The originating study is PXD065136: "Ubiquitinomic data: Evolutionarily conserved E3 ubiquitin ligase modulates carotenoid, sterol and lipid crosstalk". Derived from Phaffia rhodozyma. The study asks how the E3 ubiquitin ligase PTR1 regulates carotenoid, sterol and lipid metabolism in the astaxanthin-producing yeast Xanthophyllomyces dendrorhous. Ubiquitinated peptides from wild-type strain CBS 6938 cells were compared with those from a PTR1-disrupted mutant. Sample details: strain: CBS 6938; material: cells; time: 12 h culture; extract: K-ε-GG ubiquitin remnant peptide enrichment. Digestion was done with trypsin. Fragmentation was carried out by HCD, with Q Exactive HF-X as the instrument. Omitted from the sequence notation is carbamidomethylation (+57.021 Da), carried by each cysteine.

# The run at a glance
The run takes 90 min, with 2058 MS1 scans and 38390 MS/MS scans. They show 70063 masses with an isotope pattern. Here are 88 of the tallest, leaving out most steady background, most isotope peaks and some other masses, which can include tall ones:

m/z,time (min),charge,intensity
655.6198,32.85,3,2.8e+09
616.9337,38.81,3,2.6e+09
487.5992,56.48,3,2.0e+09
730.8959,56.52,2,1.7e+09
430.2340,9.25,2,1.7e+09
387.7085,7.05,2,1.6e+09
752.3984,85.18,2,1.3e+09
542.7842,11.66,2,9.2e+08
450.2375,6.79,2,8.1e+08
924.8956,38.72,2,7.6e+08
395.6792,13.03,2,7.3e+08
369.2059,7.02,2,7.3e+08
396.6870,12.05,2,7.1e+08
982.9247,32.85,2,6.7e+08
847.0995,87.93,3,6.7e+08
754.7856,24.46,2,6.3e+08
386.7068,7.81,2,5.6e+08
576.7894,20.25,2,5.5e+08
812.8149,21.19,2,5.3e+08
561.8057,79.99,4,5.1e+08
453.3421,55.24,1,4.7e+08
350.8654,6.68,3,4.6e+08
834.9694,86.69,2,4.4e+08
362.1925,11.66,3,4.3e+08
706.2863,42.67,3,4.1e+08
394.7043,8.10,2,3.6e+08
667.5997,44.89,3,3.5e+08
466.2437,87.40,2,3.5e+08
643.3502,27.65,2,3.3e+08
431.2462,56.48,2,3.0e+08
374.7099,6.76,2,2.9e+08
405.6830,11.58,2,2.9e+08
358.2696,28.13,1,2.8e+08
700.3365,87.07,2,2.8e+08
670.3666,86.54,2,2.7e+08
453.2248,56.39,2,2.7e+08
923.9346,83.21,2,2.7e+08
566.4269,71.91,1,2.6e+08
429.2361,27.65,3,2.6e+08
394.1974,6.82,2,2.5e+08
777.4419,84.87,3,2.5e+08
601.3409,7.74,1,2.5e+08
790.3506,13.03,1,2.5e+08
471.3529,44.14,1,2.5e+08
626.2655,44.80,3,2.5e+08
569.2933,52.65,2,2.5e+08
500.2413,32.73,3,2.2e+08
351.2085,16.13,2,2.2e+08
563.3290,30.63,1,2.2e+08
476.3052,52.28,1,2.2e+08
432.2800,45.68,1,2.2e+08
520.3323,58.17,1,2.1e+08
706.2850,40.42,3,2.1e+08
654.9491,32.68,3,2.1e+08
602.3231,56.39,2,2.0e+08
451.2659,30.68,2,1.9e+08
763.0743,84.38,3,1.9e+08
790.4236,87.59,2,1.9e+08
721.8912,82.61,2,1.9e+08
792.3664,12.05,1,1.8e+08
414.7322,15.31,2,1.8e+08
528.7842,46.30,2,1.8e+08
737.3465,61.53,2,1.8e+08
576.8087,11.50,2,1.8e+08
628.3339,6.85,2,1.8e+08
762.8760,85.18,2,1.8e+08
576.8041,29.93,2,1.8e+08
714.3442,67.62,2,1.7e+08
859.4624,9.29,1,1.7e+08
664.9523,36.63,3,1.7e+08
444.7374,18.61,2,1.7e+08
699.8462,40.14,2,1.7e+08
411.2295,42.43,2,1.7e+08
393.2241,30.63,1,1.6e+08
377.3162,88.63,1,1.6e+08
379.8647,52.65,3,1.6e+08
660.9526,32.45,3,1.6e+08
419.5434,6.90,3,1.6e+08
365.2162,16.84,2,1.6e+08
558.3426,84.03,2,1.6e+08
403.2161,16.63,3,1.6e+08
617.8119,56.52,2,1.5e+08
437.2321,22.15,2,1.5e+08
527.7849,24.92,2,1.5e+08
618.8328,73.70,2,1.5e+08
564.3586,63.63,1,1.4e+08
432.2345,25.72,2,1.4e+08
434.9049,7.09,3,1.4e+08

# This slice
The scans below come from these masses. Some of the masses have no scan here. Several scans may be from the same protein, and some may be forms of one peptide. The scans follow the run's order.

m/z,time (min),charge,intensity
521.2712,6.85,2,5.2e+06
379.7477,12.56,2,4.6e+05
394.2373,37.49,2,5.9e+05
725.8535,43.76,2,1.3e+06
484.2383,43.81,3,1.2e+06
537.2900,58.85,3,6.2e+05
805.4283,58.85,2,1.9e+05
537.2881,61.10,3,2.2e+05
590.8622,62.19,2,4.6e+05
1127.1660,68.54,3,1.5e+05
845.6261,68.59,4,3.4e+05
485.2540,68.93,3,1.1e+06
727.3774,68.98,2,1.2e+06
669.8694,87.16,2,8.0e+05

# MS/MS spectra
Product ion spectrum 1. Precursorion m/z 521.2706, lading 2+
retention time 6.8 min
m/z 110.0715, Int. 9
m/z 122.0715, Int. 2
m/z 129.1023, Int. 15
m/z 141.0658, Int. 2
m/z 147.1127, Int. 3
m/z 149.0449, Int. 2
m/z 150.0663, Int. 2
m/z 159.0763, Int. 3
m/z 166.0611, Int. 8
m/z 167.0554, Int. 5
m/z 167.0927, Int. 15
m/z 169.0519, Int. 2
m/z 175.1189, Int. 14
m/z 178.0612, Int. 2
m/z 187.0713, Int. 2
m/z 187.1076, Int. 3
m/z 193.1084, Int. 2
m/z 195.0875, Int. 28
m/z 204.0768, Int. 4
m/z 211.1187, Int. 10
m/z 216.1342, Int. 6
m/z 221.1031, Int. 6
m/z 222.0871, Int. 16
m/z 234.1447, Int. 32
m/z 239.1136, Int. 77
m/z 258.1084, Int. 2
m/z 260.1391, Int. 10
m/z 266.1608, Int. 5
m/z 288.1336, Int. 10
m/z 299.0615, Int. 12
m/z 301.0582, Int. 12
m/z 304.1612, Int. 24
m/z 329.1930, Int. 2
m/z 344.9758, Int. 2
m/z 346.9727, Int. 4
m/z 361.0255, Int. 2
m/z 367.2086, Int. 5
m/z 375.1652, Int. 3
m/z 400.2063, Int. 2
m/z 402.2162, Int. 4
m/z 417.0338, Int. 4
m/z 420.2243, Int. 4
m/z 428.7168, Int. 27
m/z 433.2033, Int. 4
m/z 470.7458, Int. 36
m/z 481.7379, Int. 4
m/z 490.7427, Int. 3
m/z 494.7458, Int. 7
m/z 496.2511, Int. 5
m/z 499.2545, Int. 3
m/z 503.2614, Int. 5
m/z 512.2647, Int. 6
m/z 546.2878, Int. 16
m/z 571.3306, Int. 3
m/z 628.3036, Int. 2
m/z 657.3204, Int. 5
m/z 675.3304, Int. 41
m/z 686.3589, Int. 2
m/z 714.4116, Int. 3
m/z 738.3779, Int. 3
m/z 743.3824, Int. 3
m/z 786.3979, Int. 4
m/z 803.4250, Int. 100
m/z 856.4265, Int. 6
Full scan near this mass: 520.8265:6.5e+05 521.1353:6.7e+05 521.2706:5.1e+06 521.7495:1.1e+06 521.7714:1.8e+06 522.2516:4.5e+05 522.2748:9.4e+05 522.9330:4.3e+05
Annotation:
| m/z | ion |
|---|---|
| 175.1189 | y1 +R |
| 304.1612 | y2 +E |
| 433.2033 | y3 +E |
| 546.2878 | y4 +L |
| 675.3304 | y5 +E |
| 803.4250 | y6 +K |
| 402.2162 | y6++ |
| 470.7458 | y7++ +H |
| 239.1136 | b2 +TH |
| 367.2086 | b3 +K |
| 496.2511 | b4 +E |
| 738.3779 | b6 +LE |
| 657.3204 | y5-H2O |
| 786.3979 | y6-NH3 |
| 221.1031 | b2-H2O |
| 211.1187 | a2 |
| 512.2647 | p-H2O++ |
| 266.1608 | internal-HK |
| 110.0715 | Imm-H |
Ranking:
* THKELEER, confident, 99%

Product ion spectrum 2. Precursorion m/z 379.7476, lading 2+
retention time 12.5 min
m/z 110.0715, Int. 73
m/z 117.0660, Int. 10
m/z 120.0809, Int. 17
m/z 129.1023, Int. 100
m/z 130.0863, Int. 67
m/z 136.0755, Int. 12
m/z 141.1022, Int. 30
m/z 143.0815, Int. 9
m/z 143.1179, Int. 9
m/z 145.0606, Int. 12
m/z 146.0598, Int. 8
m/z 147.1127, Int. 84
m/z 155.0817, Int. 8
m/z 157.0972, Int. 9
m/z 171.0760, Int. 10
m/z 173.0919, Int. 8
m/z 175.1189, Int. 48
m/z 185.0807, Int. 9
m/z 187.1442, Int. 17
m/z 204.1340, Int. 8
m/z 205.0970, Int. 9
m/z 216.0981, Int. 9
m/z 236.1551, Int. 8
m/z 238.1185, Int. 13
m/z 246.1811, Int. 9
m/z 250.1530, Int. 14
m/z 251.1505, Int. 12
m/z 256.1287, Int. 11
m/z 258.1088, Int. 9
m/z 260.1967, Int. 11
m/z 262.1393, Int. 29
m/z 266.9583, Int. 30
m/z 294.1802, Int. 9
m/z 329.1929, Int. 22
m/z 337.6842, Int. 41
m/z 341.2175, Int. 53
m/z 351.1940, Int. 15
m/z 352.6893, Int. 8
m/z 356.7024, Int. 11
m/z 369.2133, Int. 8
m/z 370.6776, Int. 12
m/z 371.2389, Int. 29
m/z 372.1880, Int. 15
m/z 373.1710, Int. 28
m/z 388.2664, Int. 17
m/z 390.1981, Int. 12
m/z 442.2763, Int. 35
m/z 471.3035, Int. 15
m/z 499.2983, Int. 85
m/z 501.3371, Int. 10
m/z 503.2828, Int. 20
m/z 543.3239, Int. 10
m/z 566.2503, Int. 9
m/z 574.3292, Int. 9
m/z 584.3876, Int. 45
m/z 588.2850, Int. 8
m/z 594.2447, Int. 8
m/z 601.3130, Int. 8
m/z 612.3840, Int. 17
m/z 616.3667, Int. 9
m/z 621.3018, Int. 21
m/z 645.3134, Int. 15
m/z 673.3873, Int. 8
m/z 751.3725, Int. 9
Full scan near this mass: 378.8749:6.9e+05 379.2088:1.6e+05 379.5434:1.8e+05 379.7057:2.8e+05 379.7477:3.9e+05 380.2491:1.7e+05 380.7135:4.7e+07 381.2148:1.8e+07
Annotation:
| m/z | ion |
|---|---|
| 147.1127 | y1 +K |
| 260.1967 | y2 +L |
| 329.1929 | b3 +RAT |
| 442.2763 | b4 +L |
| 499.2983 | b5 +G |
| 250.1530 | b5++ |
| 612.3840 | b6 +L |
| 129.1023 | y1-H2O |
| 130.0863 | y1-NH3 |
| 471.3035 | a5 |
| 584.3876 | a6 |
Ranking:
* RATLGLK, leaning, 80%

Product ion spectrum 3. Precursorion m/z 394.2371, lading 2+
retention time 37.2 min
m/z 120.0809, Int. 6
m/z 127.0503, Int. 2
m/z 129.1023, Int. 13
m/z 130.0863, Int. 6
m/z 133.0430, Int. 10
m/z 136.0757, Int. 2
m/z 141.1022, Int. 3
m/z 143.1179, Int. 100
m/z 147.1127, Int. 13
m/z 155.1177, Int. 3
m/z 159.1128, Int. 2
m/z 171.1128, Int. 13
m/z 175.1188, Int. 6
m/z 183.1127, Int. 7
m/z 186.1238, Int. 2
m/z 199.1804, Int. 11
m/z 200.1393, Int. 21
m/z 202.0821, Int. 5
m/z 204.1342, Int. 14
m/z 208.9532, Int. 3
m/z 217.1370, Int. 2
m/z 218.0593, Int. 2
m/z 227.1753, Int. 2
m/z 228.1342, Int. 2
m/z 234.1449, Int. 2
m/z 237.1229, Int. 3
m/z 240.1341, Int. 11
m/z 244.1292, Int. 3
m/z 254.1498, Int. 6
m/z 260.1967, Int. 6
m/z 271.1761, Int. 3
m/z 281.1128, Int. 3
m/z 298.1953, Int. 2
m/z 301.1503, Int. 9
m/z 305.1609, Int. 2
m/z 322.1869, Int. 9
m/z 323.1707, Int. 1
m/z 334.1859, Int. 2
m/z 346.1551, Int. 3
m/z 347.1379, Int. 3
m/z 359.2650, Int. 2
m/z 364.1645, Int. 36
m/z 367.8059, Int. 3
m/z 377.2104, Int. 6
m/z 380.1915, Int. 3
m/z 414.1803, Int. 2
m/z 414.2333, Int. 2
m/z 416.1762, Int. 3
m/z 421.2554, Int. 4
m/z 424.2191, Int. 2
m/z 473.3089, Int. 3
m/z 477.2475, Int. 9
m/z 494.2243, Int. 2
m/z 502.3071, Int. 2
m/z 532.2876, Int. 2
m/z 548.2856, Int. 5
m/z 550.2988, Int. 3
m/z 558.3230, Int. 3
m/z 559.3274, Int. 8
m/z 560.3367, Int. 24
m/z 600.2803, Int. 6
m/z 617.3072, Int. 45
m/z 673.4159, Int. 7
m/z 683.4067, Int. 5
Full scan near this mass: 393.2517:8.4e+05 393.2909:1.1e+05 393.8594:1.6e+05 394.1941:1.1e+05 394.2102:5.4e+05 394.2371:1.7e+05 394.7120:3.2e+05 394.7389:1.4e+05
Annotation:
| m/z | ion |
|---|---|
| 147.1127 | y1 +K |
| 260.1967 | y2 +L |
| 359.2650 | y3 +V |
| 473.3089 | y4 +N |
| 560.3367 | y5 +S |
| 228.1342 | b2 +NL |
| 129.1023 | y1-H2O |
| 130.0863 | y1-NH3 |
| 200.1393 | a2 |
Ranking:
* NLSNVLK, confident, 99%

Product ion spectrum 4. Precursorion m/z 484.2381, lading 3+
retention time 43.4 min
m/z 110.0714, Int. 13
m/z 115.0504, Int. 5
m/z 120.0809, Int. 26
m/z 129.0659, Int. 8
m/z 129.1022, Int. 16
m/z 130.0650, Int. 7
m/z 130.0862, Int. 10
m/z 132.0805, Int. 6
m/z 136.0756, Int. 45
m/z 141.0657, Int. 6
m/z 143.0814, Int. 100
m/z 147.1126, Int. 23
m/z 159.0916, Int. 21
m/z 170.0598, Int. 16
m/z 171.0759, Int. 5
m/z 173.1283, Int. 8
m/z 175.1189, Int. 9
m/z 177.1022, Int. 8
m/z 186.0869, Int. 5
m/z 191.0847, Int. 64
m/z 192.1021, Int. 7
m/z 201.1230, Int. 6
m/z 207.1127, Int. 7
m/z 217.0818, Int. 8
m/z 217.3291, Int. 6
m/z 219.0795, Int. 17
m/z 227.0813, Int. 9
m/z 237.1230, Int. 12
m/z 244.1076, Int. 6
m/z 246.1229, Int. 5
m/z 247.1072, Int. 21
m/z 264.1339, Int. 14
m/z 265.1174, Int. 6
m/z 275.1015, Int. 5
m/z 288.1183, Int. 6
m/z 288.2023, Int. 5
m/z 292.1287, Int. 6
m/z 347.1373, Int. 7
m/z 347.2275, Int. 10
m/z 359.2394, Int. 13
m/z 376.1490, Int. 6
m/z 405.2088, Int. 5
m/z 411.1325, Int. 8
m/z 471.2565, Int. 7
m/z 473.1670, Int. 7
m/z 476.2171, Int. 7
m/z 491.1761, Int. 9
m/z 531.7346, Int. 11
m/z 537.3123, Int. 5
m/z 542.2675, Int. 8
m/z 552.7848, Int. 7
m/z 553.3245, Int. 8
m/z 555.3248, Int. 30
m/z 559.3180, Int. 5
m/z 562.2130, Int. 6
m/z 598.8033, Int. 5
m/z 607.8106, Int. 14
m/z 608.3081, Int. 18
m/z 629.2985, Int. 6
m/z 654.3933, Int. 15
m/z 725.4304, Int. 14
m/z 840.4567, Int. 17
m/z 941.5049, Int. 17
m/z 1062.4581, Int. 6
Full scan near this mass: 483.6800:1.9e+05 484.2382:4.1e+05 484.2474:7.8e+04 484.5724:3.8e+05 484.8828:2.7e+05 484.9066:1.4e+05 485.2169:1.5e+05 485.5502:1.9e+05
Annotation:
| m/z | ion |
|---|---|
| 147.1126 | y1 +K |
| 347.2275 | y3 +TV |
| 555.3248 | y5 +AH |
| 654.3933 | y6 +V |
| 725.4304 | y7 +A |
| 840.4567 | y8 +D |
| 941.5049 | y9 +T |
| 471.2565 | y9++ |
| 552.7848 | y10++ +Y |
| 219.0795 | b2 +SM |
| 347.1373 | b3 +Q |
| 129.1022 | y1-H2O |
| 130.0862 | y1-NH3 |
| 537.3123 | y5-H2O |
| 607.8106 | y11-H2O++ |
| 608.3081 | y11-NH3++ |
| 191.0847 | a2 |
| 173.1283 | internal-TV-CO |
| 201.1230 | internal-TV |
| 217.0818 | internal-TD |
| 237.1230 | internal-YT-CO |
| 247.1072 | internal-YT-H2O |
| 264.1339 | internal-QY-CO |
| 265.1174 | internal-YT |
| 288.1183 | internal-TDA |
| 292.1287 | internal-QY |
| 110.0714 | Imm-H |
| 136.0756 | Imm-Y |
Ranking:
* SMQYTDAVAHTVK, confident, 99%
Probably co-isolated: WGFSGGTMSHGNSK, charge 3, m/z 484.88; its peaks: b2 244.1076, y4 405.2088, y5 542.2675, y6 629.2985, y11 1062.4581

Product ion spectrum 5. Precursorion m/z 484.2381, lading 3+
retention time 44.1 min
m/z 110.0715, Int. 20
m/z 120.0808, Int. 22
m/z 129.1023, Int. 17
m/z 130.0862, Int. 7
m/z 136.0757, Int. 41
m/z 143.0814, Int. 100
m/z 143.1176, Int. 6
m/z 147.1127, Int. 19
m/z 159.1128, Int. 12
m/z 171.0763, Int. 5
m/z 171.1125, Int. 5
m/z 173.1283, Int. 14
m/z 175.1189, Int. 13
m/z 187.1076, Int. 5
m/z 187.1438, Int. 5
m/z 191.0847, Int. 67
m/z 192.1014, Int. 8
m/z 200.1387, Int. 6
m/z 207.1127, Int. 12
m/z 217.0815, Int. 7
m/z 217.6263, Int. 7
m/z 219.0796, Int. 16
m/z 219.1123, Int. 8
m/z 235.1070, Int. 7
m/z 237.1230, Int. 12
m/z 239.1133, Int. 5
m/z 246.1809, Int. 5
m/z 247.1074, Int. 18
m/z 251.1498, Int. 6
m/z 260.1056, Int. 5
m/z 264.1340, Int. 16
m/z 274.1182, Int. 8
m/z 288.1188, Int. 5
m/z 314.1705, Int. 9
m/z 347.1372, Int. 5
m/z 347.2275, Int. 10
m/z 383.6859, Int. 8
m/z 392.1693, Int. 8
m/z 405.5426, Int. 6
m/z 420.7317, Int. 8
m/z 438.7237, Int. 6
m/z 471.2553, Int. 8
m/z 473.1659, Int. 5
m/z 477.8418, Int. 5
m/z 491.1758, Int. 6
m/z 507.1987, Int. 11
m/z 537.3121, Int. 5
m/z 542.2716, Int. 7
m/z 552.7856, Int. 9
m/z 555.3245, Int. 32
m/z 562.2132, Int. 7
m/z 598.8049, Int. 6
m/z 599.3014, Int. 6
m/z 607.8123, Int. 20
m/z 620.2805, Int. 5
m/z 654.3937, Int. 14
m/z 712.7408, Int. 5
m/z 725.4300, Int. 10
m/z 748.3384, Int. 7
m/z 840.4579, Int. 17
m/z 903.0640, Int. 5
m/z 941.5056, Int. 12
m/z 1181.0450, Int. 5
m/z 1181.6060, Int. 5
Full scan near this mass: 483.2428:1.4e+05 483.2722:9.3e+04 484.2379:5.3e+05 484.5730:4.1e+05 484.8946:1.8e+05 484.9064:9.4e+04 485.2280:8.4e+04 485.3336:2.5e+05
The same precursor as scan 4. Recurring here: that scan's y3, y5, y6, y7, y8, y9, y9++ and y10++.
Annotation:
| m/z | ion |
|---|---|
| 147.1127 | y1 +K |
| 246.1809 | y2 +V |
| 347.2275 | y3 +T |
| 555.3245 | y5 +AH |
| 654.3937 | y6 +V |
| 725.4300 | y7 +A |
| 840.4579 | y8 +D |
| 420.7317 | y8++ |
| 941.5056 | y9 +T |
| 471.2553 | y9++ |
| 552.7856 | y10++ +Y |
| 219.0796 | b2 +SM |
| 347.1372 | b3 +Q |
| 129.1023 | y1-H2O |
| 130.0862 | y1-NH3 |
| 537.3121 | y5-H2O |
| 607.8123 | y11-H2O++ |
| 191.0847 | a2 |
| 143.1176 | internal-AV-CO |
| 171.1125 | internal-AV |
| 217.0815 | internal-TD |
| 239.1133 | internal-HT |
| 260.1056 | internal-MQ |
| 288.1188 | internal-TDA |
| 110.0715 | Imm-H |
| 136.0757 | Imm-Y |
Ranking:
* SMQYTDAVAHTVK, confident, 99%

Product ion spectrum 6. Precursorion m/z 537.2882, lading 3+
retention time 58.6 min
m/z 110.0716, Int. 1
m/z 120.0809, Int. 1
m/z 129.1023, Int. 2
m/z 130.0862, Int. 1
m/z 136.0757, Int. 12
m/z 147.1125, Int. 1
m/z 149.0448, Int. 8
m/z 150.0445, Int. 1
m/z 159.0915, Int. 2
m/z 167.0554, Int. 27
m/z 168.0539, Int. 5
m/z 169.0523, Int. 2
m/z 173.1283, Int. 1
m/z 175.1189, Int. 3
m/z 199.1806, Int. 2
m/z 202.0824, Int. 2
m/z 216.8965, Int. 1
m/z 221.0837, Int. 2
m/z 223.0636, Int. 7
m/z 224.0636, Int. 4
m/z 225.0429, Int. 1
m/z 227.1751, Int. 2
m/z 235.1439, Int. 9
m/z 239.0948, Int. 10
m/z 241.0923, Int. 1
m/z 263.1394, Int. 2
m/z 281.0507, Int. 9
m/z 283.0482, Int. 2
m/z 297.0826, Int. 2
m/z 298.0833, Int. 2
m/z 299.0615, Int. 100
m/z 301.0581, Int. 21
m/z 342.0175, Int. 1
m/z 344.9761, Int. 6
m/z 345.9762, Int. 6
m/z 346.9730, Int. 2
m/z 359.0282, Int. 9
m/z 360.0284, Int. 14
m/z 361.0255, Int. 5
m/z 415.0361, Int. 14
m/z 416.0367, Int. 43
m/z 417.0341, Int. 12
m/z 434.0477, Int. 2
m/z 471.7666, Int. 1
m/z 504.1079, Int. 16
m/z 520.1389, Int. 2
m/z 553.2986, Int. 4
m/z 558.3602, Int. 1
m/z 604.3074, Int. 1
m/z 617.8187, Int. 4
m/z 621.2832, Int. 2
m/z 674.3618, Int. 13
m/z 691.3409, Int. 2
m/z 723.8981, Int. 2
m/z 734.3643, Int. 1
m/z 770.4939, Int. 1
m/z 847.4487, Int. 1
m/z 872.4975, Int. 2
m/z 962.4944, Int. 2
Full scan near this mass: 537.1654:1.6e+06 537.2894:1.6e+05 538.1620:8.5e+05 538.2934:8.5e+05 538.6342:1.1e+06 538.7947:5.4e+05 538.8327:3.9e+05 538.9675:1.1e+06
Annotation:
| m/z | ion |
|---|---|
| 175.1189 | y1 +R |
| 471.7666 | y7++ |
| 553.2986 | y8++ +Y |
| 617.8187 | y9++ +E |
| 674.3618 | y10++ +L |
| 723.8981 | y11++ +V |
| 263.1394 | b2 +YV |
| 235.1439 | a2 |
| 110.0716 | Imm-H |
| 136.0757 | Imm-Y |
Ranking:
* YVLEYHYTPLRR, fairly confident, 90%

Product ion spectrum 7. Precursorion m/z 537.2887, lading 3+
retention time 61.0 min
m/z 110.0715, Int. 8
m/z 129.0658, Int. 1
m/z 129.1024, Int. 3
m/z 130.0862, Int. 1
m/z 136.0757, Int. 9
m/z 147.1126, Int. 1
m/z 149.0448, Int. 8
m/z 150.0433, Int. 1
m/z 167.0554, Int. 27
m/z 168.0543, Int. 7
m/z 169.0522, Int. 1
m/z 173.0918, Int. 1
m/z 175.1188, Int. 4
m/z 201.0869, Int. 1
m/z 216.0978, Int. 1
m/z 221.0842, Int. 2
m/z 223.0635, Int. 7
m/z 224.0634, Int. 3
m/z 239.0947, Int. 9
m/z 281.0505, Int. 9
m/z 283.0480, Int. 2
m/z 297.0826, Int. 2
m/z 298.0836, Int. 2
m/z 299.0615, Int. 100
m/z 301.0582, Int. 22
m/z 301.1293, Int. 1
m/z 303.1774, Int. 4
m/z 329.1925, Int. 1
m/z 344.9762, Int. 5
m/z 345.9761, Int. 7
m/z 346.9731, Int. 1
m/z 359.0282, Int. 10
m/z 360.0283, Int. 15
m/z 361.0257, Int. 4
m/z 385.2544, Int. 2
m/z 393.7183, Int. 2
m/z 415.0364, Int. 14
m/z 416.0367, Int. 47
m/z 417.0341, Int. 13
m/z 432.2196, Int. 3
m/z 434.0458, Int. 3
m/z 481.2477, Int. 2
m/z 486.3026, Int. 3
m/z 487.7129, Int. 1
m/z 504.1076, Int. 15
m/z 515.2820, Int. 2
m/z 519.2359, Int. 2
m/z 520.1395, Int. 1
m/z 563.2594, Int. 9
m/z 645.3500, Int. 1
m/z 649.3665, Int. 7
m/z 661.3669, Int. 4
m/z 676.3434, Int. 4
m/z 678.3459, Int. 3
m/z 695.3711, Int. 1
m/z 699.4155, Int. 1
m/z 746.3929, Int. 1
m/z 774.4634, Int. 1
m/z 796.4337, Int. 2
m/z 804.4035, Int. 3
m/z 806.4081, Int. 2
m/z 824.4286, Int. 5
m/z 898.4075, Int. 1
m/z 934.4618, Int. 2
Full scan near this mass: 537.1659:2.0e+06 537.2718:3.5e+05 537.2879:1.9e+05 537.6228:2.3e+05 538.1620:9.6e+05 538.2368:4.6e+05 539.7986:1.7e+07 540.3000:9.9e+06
Annotation:
| m/z | ion |
|---|---|
| 175.1188 | y1 +R |
| 385.2544 | y3 +PL |
| 486.3026 | y4 +T |
| 649.3665 | y5 +Y |
| 393.7183 | y6++ +H |
| 661.3669 | b5 |
| 824.4286 | b6 +Y |
| 481.2477 | b7++ +H |
| 796.4337 | a6 |
| 110.0715 | Imm-H |
| 136.0757 | Imm-Y |
Ranking:
* RYVLEYHYTPLR, fairly confident, 85%

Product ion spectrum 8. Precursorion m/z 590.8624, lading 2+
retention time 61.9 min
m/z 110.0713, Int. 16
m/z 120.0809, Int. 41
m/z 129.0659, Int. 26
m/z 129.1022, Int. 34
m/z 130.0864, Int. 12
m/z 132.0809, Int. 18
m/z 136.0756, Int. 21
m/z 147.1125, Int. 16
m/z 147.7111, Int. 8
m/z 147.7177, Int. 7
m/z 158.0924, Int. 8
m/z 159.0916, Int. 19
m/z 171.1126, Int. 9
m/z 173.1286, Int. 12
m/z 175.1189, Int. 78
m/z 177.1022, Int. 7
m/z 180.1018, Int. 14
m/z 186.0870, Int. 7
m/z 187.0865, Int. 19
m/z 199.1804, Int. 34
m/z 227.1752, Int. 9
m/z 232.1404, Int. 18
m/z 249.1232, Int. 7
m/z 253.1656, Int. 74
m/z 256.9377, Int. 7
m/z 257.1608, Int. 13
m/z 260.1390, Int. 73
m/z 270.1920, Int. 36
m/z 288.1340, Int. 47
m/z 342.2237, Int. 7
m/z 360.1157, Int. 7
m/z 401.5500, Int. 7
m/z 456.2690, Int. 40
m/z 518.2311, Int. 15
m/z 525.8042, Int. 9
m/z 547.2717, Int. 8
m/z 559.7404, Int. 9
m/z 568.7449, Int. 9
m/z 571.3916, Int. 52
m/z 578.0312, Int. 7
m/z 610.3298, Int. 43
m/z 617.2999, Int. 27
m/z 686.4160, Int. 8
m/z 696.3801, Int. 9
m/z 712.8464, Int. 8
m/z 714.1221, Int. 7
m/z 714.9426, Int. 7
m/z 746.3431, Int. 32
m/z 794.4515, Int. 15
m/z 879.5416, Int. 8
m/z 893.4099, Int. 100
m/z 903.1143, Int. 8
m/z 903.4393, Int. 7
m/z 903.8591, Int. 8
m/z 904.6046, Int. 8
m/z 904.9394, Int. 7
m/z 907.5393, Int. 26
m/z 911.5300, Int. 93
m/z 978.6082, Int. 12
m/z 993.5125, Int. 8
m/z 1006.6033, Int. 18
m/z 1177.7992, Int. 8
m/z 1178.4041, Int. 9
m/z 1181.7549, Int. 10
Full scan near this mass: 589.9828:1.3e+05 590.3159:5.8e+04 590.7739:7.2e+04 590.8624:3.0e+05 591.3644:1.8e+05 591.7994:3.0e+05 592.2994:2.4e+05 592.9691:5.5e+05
Annotation:
| m/z | ion |
|---|---|
| 175.1189 | y1 +R |
| 571.3916 | y5 |
| 686.4160 | y6 +D |
| 911.5300 | y8 +PQ |
| 456.2690 | y8++ |
| 270.1920 | b2 +LR |
| 610.3298 | b5 +PQD |
| 794.4515 | b7 +LA |
| 907.5393 | b8 +L |
| 1006.6033 | b9 +V |
| 158.0924 | y1-NH3 |
| 257.1608 | y2-NH3 |
| 525.8042 | y9-NH3++ |
| 253.1656 | b2-NH3 |
| 879.5416 | a8 |
| 978.6082 | a9 |
Ranking:
* LRPQDLALVR, confident, 99%
Probably co-isolated: TWFEVNNDR, charge 2, m/z 590.77; its peaks: b2 288.1340, y4 518.2311, y5 617.2999, y6 746.3431, y7 893.4099

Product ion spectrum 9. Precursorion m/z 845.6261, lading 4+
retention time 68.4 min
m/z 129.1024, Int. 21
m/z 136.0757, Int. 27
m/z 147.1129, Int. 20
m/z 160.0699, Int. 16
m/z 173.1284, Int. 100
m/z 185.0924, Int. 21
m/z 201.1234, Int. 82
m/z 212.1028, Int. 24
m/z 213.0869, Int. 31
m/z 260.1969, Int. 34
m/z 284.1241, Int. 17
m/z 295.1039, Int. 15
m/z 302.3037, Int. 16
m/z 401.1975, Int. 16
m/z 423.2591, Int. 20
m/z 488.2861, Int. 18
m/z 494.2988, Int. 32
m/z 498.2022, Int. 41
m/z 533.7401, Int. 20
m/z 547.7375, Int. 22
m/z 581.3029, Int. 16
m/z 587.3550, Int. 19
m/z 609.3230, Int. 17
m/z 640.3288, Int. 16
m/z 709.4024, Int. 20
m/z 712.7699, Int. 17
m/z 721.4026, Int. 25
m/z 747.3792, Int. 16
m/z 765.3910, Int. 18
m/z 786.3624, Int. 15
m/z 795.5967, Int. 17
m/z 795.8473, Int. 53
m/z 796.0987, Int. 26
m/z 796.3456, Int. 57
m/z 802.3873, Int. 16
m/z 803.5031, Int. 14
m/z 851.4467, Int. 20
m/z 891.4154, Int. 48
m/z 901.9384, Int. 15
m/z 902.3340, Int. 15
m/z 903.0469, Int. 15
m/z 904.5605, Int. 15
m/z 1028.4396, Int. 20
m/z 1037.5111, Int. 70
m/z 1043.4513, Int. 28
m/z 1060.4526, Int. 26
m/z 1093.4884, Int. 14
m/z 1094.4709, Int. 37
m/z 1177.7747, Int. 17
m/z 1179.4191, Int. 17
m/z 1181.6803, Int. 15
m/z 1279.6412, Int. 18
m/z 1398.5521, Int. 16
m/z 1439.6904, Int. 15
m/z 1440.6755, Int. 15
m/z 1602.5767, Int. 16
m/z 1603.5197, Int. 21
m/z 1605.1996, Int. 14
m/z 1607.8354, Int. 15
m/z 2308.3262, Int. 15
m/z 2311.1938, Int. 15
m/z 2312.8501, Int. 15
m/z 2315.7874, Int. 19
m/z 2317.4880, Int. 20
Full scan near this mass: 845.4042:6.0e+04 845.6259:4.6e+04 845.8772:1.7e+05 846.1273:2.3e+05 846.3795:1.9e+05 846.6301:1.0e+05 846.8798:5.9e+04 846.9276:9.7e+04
Annotation:
| m/z | ion |
|---|---|
| 147.1129 | y1 +K |
| 260.1969 | y2 +I |
| 423.2591 | y3 +Y |
| 494.2988 | y4 +A |
| 609.3230 | y5 +D |
| 851.4467 | y7 +EL |
| 1037.5111 | y9 +GE |
| 1279.6412 | y10 +K[GG] |
| 640.3288 | y10++ |
| 1439.6904 | y11 +C |
| 891.4154 | y14++ +PNM |
| 1043.4513 | y17++ +GCS |
| 1060.4526 | y27+++ |
| 795.5967 | y27++++ |
| 201.1234 | b2 +IS |
| 129.1024 | y1-H2O |
| 173.1284 | a2 |
| 284.1241 | internal-PDA |
| 136.0757 | Imm-Y |
| 795.8473 | y27++++ iso1 |
| 796.0987 | y27++++ iso2 |
| 796.3456 | y27++++ iso3 |
Ranking:
* ISPDATQHGCQVGCSPNMCK[GG]GEELDAYIK, fairly confident, 90%

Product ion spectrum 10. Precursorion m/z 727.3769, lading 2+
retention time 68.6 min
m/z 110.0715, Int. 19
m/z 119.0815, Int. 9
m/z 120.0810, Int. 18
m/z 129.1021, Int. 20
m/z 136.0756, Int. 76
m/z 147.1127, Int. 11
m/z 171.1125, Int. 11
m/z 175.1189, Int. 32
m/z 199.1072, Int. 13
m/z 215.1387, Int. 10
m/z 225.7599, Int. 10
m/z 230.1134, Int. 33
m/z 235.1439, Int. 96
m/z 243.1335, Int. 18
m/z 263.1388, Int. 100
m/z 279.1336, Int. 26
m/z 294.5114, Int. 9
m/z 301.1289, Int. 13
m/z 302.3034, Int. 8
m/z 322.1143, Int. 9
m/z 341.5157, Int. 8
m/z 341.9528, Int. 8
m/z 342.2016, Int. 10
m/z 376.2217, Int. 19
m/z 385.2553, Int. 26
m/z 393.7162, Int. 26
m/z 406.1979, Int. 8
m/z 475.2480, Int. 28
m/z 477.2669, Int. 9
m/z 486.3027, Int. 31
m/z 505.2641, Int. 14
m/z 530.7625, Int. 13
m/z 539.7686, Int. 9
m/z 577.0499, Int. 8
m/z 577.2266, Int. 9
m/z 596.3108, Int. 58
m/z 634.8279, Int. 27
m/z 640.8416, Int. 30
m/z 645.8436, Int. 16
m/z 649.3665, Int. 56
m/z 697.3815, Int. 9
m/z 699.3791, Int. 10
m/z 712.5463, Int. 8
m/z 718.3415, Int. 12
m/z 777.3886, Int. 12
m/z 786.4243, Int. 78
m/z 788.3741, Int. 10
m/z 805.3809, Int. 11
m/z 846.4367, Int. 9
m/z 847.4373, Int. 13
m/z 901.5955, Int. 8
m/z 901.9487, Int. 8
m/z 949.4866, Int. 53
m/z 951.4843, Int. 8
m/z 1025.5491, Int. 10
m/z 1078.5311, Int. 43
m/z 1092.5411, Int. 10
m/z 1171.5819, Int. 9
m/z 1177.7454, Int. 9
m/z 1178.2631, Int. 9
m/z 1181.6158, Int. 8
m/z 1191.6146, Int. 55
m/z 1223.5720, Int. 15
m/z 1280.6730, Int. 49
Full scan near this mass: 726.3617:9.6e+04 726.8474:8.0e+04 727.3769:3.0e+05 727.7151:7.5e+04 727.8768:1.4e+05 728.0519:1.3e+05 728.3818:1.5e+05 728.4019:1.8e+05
Against scan 6, this peptide measures about 156.10 Da lighter. The peaks in common include scan 6's b2 and y1. Moved by the same mass, divided by the ion's charge: scan 6's y7++ to 393.7162 (y6++ here), y8++ to 475.2480 (y7++ here), y9++ to 539.7686 (y8++ here), y10++ to 596.3108 (y9++ here), y11++ to 645.8436 (y10++ here).
Annotation:
| m/z | ion |
|---|---|
| 175.1189 | y1 +R |
| 385.2553 | y3 +PL |
| 486.3027 | y4 +T |
| 649.3665 | y5 +Y |
| 786.4243 | y6 +H |
| 393.7162 | y6++ |
| 949.4866 | y7 +Y |
| 475.2480 | y7++ |
| 1078.5311 | y8 +E |
| 539.7686 | y8++ |
| 1191.6146 | y9 +L |
| 596.3108 | y9++ |
| 645.8436 | y10++ +V |
| 263.1388 | b2 +YV |
| 376.2217 | b3 +L |
| 505.2641 | b4 +E |
| 805.3809 | b6 +YH |
| 530.7625 | y8-H2O++ |
| 235.1439 | a2 |
| 477.2669 | a4 |
| 777.3886 | a6 |
| 171.1125 | internal-TP-CO |
| 199.1072 | internal-TP |
| 215.1387 | internal-LE-CO |
| 243.1335 | internal-LE |
| 301.1289 | internal-YH |
| 342.2016 | internal-VLE |
| 406.1979 | internal-LEY |
| 110.0715 | Imm-H |
| 136.0756 | Imm-Y |
Ranking:
* YVLEYHYTPLR, confident, 99%

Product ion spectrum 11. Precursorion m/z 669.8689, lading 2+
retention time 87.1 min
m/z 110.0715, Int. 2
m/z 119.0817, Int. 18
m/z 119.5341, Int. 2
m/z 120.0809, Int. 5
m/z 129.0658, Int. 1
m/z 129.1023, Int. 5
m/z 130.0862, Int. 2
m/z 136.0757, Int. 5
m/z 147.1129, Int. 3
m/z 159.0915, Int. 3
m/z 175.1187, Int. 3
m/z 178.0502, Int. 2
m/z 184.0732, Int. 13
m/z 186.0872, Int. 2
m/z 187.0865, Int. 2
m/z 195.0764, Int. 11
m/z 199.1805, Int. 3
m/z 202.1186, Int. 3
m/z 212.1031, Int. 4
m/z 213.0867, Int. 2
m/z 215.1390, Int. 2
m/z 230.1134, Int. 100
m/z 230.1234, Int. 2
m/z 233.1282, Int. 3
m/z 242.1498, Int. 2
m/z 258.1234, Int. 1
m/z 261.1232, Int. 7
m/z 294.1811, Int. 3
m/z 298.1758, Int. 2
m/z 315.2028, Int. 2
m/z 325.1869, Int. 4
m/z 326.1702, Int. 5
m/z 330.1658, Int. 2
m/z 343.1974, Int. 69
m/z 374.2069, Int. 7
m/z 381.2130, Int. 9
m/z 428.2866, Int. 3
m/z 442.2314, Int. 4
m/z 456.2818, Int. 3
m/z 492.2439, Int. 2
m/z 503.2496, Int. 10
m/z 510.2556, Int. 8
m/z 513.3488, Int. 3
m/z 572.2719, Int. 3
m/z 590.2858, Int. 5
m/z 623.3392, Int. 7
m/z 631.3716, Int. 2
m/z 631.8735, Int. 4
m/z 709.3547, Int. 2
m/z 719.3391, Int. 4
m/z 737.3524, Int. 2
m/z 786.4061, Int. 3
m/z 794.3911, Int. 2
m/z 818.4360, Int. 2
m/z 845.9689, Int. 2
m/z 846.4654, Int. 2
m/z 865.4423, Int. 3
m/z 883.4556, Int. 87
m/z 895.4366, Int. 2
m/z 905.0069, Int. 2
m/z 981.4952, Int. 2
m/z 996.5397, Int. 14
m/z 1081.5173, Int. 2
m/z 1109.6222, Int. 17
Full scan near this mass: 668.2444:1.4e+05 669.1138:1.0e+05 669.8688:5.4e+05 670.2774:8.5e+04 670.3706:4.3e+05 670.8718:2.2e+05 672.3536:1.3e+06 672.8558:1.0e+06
Annotation:
| m/z | ion |
|---|---|
| 147.1129 | y1 +K |
| 294.1811 | y2 +F |
| 381.2130 | y3 +S |
| 510.2556 | y4 +E |
| 623.3392 | y5 +L |
| 786.4061 | y6 +Y |
| 883.4556 | y7 +P |
| 442.2314 | y7++ |
| 996.5397 | y8 +I |
| 1109.6222 | y9 +L |
| 230.1134 | b2 +TQ |
| 343.1974 | b3 +L |
| 456.2818 | b4 +I |
| 129.1023 | y1-H2O |
| 130.0862 | y1-NH3 |
| 492.2439 | y4-H2O |
| 865.4423 | y7-H2O |
| 212.1031 | b2-H2O |
| 213.0867 | b2-NH3 |
| 325.1869 | b3-H2O |
| 326.1702 | b3-NH3 |
| 202.1186 | a2 |
| 315.2028 | a3 |
| 428.2866 | a4 |
| 233.1282 | internal-PY-CO |
| 242.1498 | internal-QL |
| 261.1232 | internal-PY |
| 330.1658 | internal-LES |
| 374.2069 | internal-IPY |
| 503.2496 | internal-PYLE |
| 590.2858 | internal-PYLES |
| 737.3524 | internal-PYLESF |
| 120.0809 | Imm-F |
| 136.0757 | Imm-Y |
Ranking:
* TQLIPYLESFK, confident, 99%

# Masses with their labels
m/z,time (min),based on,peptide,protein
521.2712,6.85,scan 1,THKELEER,Predicted haloacid dehalogenase-like hydrolase (A0A0F7SW29)
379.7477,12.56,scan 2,RATLGLK (uncertain),"Predicted haloacid dehalogenase-like hydrolase (A0A0F7SW29), if the peptide is right"
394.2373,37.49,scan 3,NLSNVLK,Putative translation initiation inhibitor UK114/IBM1 (A0A0F7SKI1)
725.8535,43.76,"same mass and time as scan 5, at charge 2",SMQYTDAVAHTVK,Predicted haloacid dehalogenase-like hydrolase (A0A0F7SW29)
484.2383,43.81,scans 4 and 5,SMQYTDAVAHTVK,Predicted haloacid dehalogenase-like hydrolase (A0A0F7SW29)
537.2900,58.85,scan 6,YVLEYHYTPLRR,Predicted haloacid dehalogenase-like hydrolase (A0A0F7SW29)
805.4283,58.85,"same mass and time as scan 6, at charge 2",YVLEYHYTPLRR,Predicted haloacid dehalogenase-like hydrolase (A0A0F7SW29)
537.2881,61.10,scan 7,RYVLEYHYTPLR,Predicted haloacid dehalogenase-like hydrolase (A0A0F7SW29)
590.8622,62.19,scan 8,LRPQDLALVR,Predicted haloacid dehalogenase-like hydrolase (A0A0F7SW29)
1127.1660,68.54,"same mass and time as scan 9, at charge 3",ISPDATQHGCQVGCSPNMCK[GG]GEELDAYIK,Predicted haloacid dehalogenase-like hydrolase (A0A0F7SW29)
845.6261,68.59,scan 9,ISPDATQHGCQVGCSPNMCK[GG]GEELDAYIK,Predicted haloacid dehalogenase-like hydrolase (A0A0F7SW29)
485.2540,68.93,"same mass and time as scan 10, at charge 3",YVLEYHYTPLR,Predicted haloacid dehalogenase-like hydrolase (A0A0F7SW29)
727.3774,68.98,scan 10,YVLEYHYTPLR,Predicted haloacid dehalogenase-like hydrolase (A0A0F7SW29)
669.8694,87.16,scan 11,TQLIPYLESFK,"Zinc finger, C2HC5-type (A0A0F7SH69)"

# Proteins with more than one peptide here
- Scans 1, 4, 5, 6, 7, 8, 9 and 10: 7 peptides of Predicted haloacid dehalogenase-like hydrolase (A0A0F7SW29, Phaffia rhodozyma). These scans cover residues 23-35, 45-57, 146-174 and 198-215 of its 251 residues. Scan 2 may belong here too.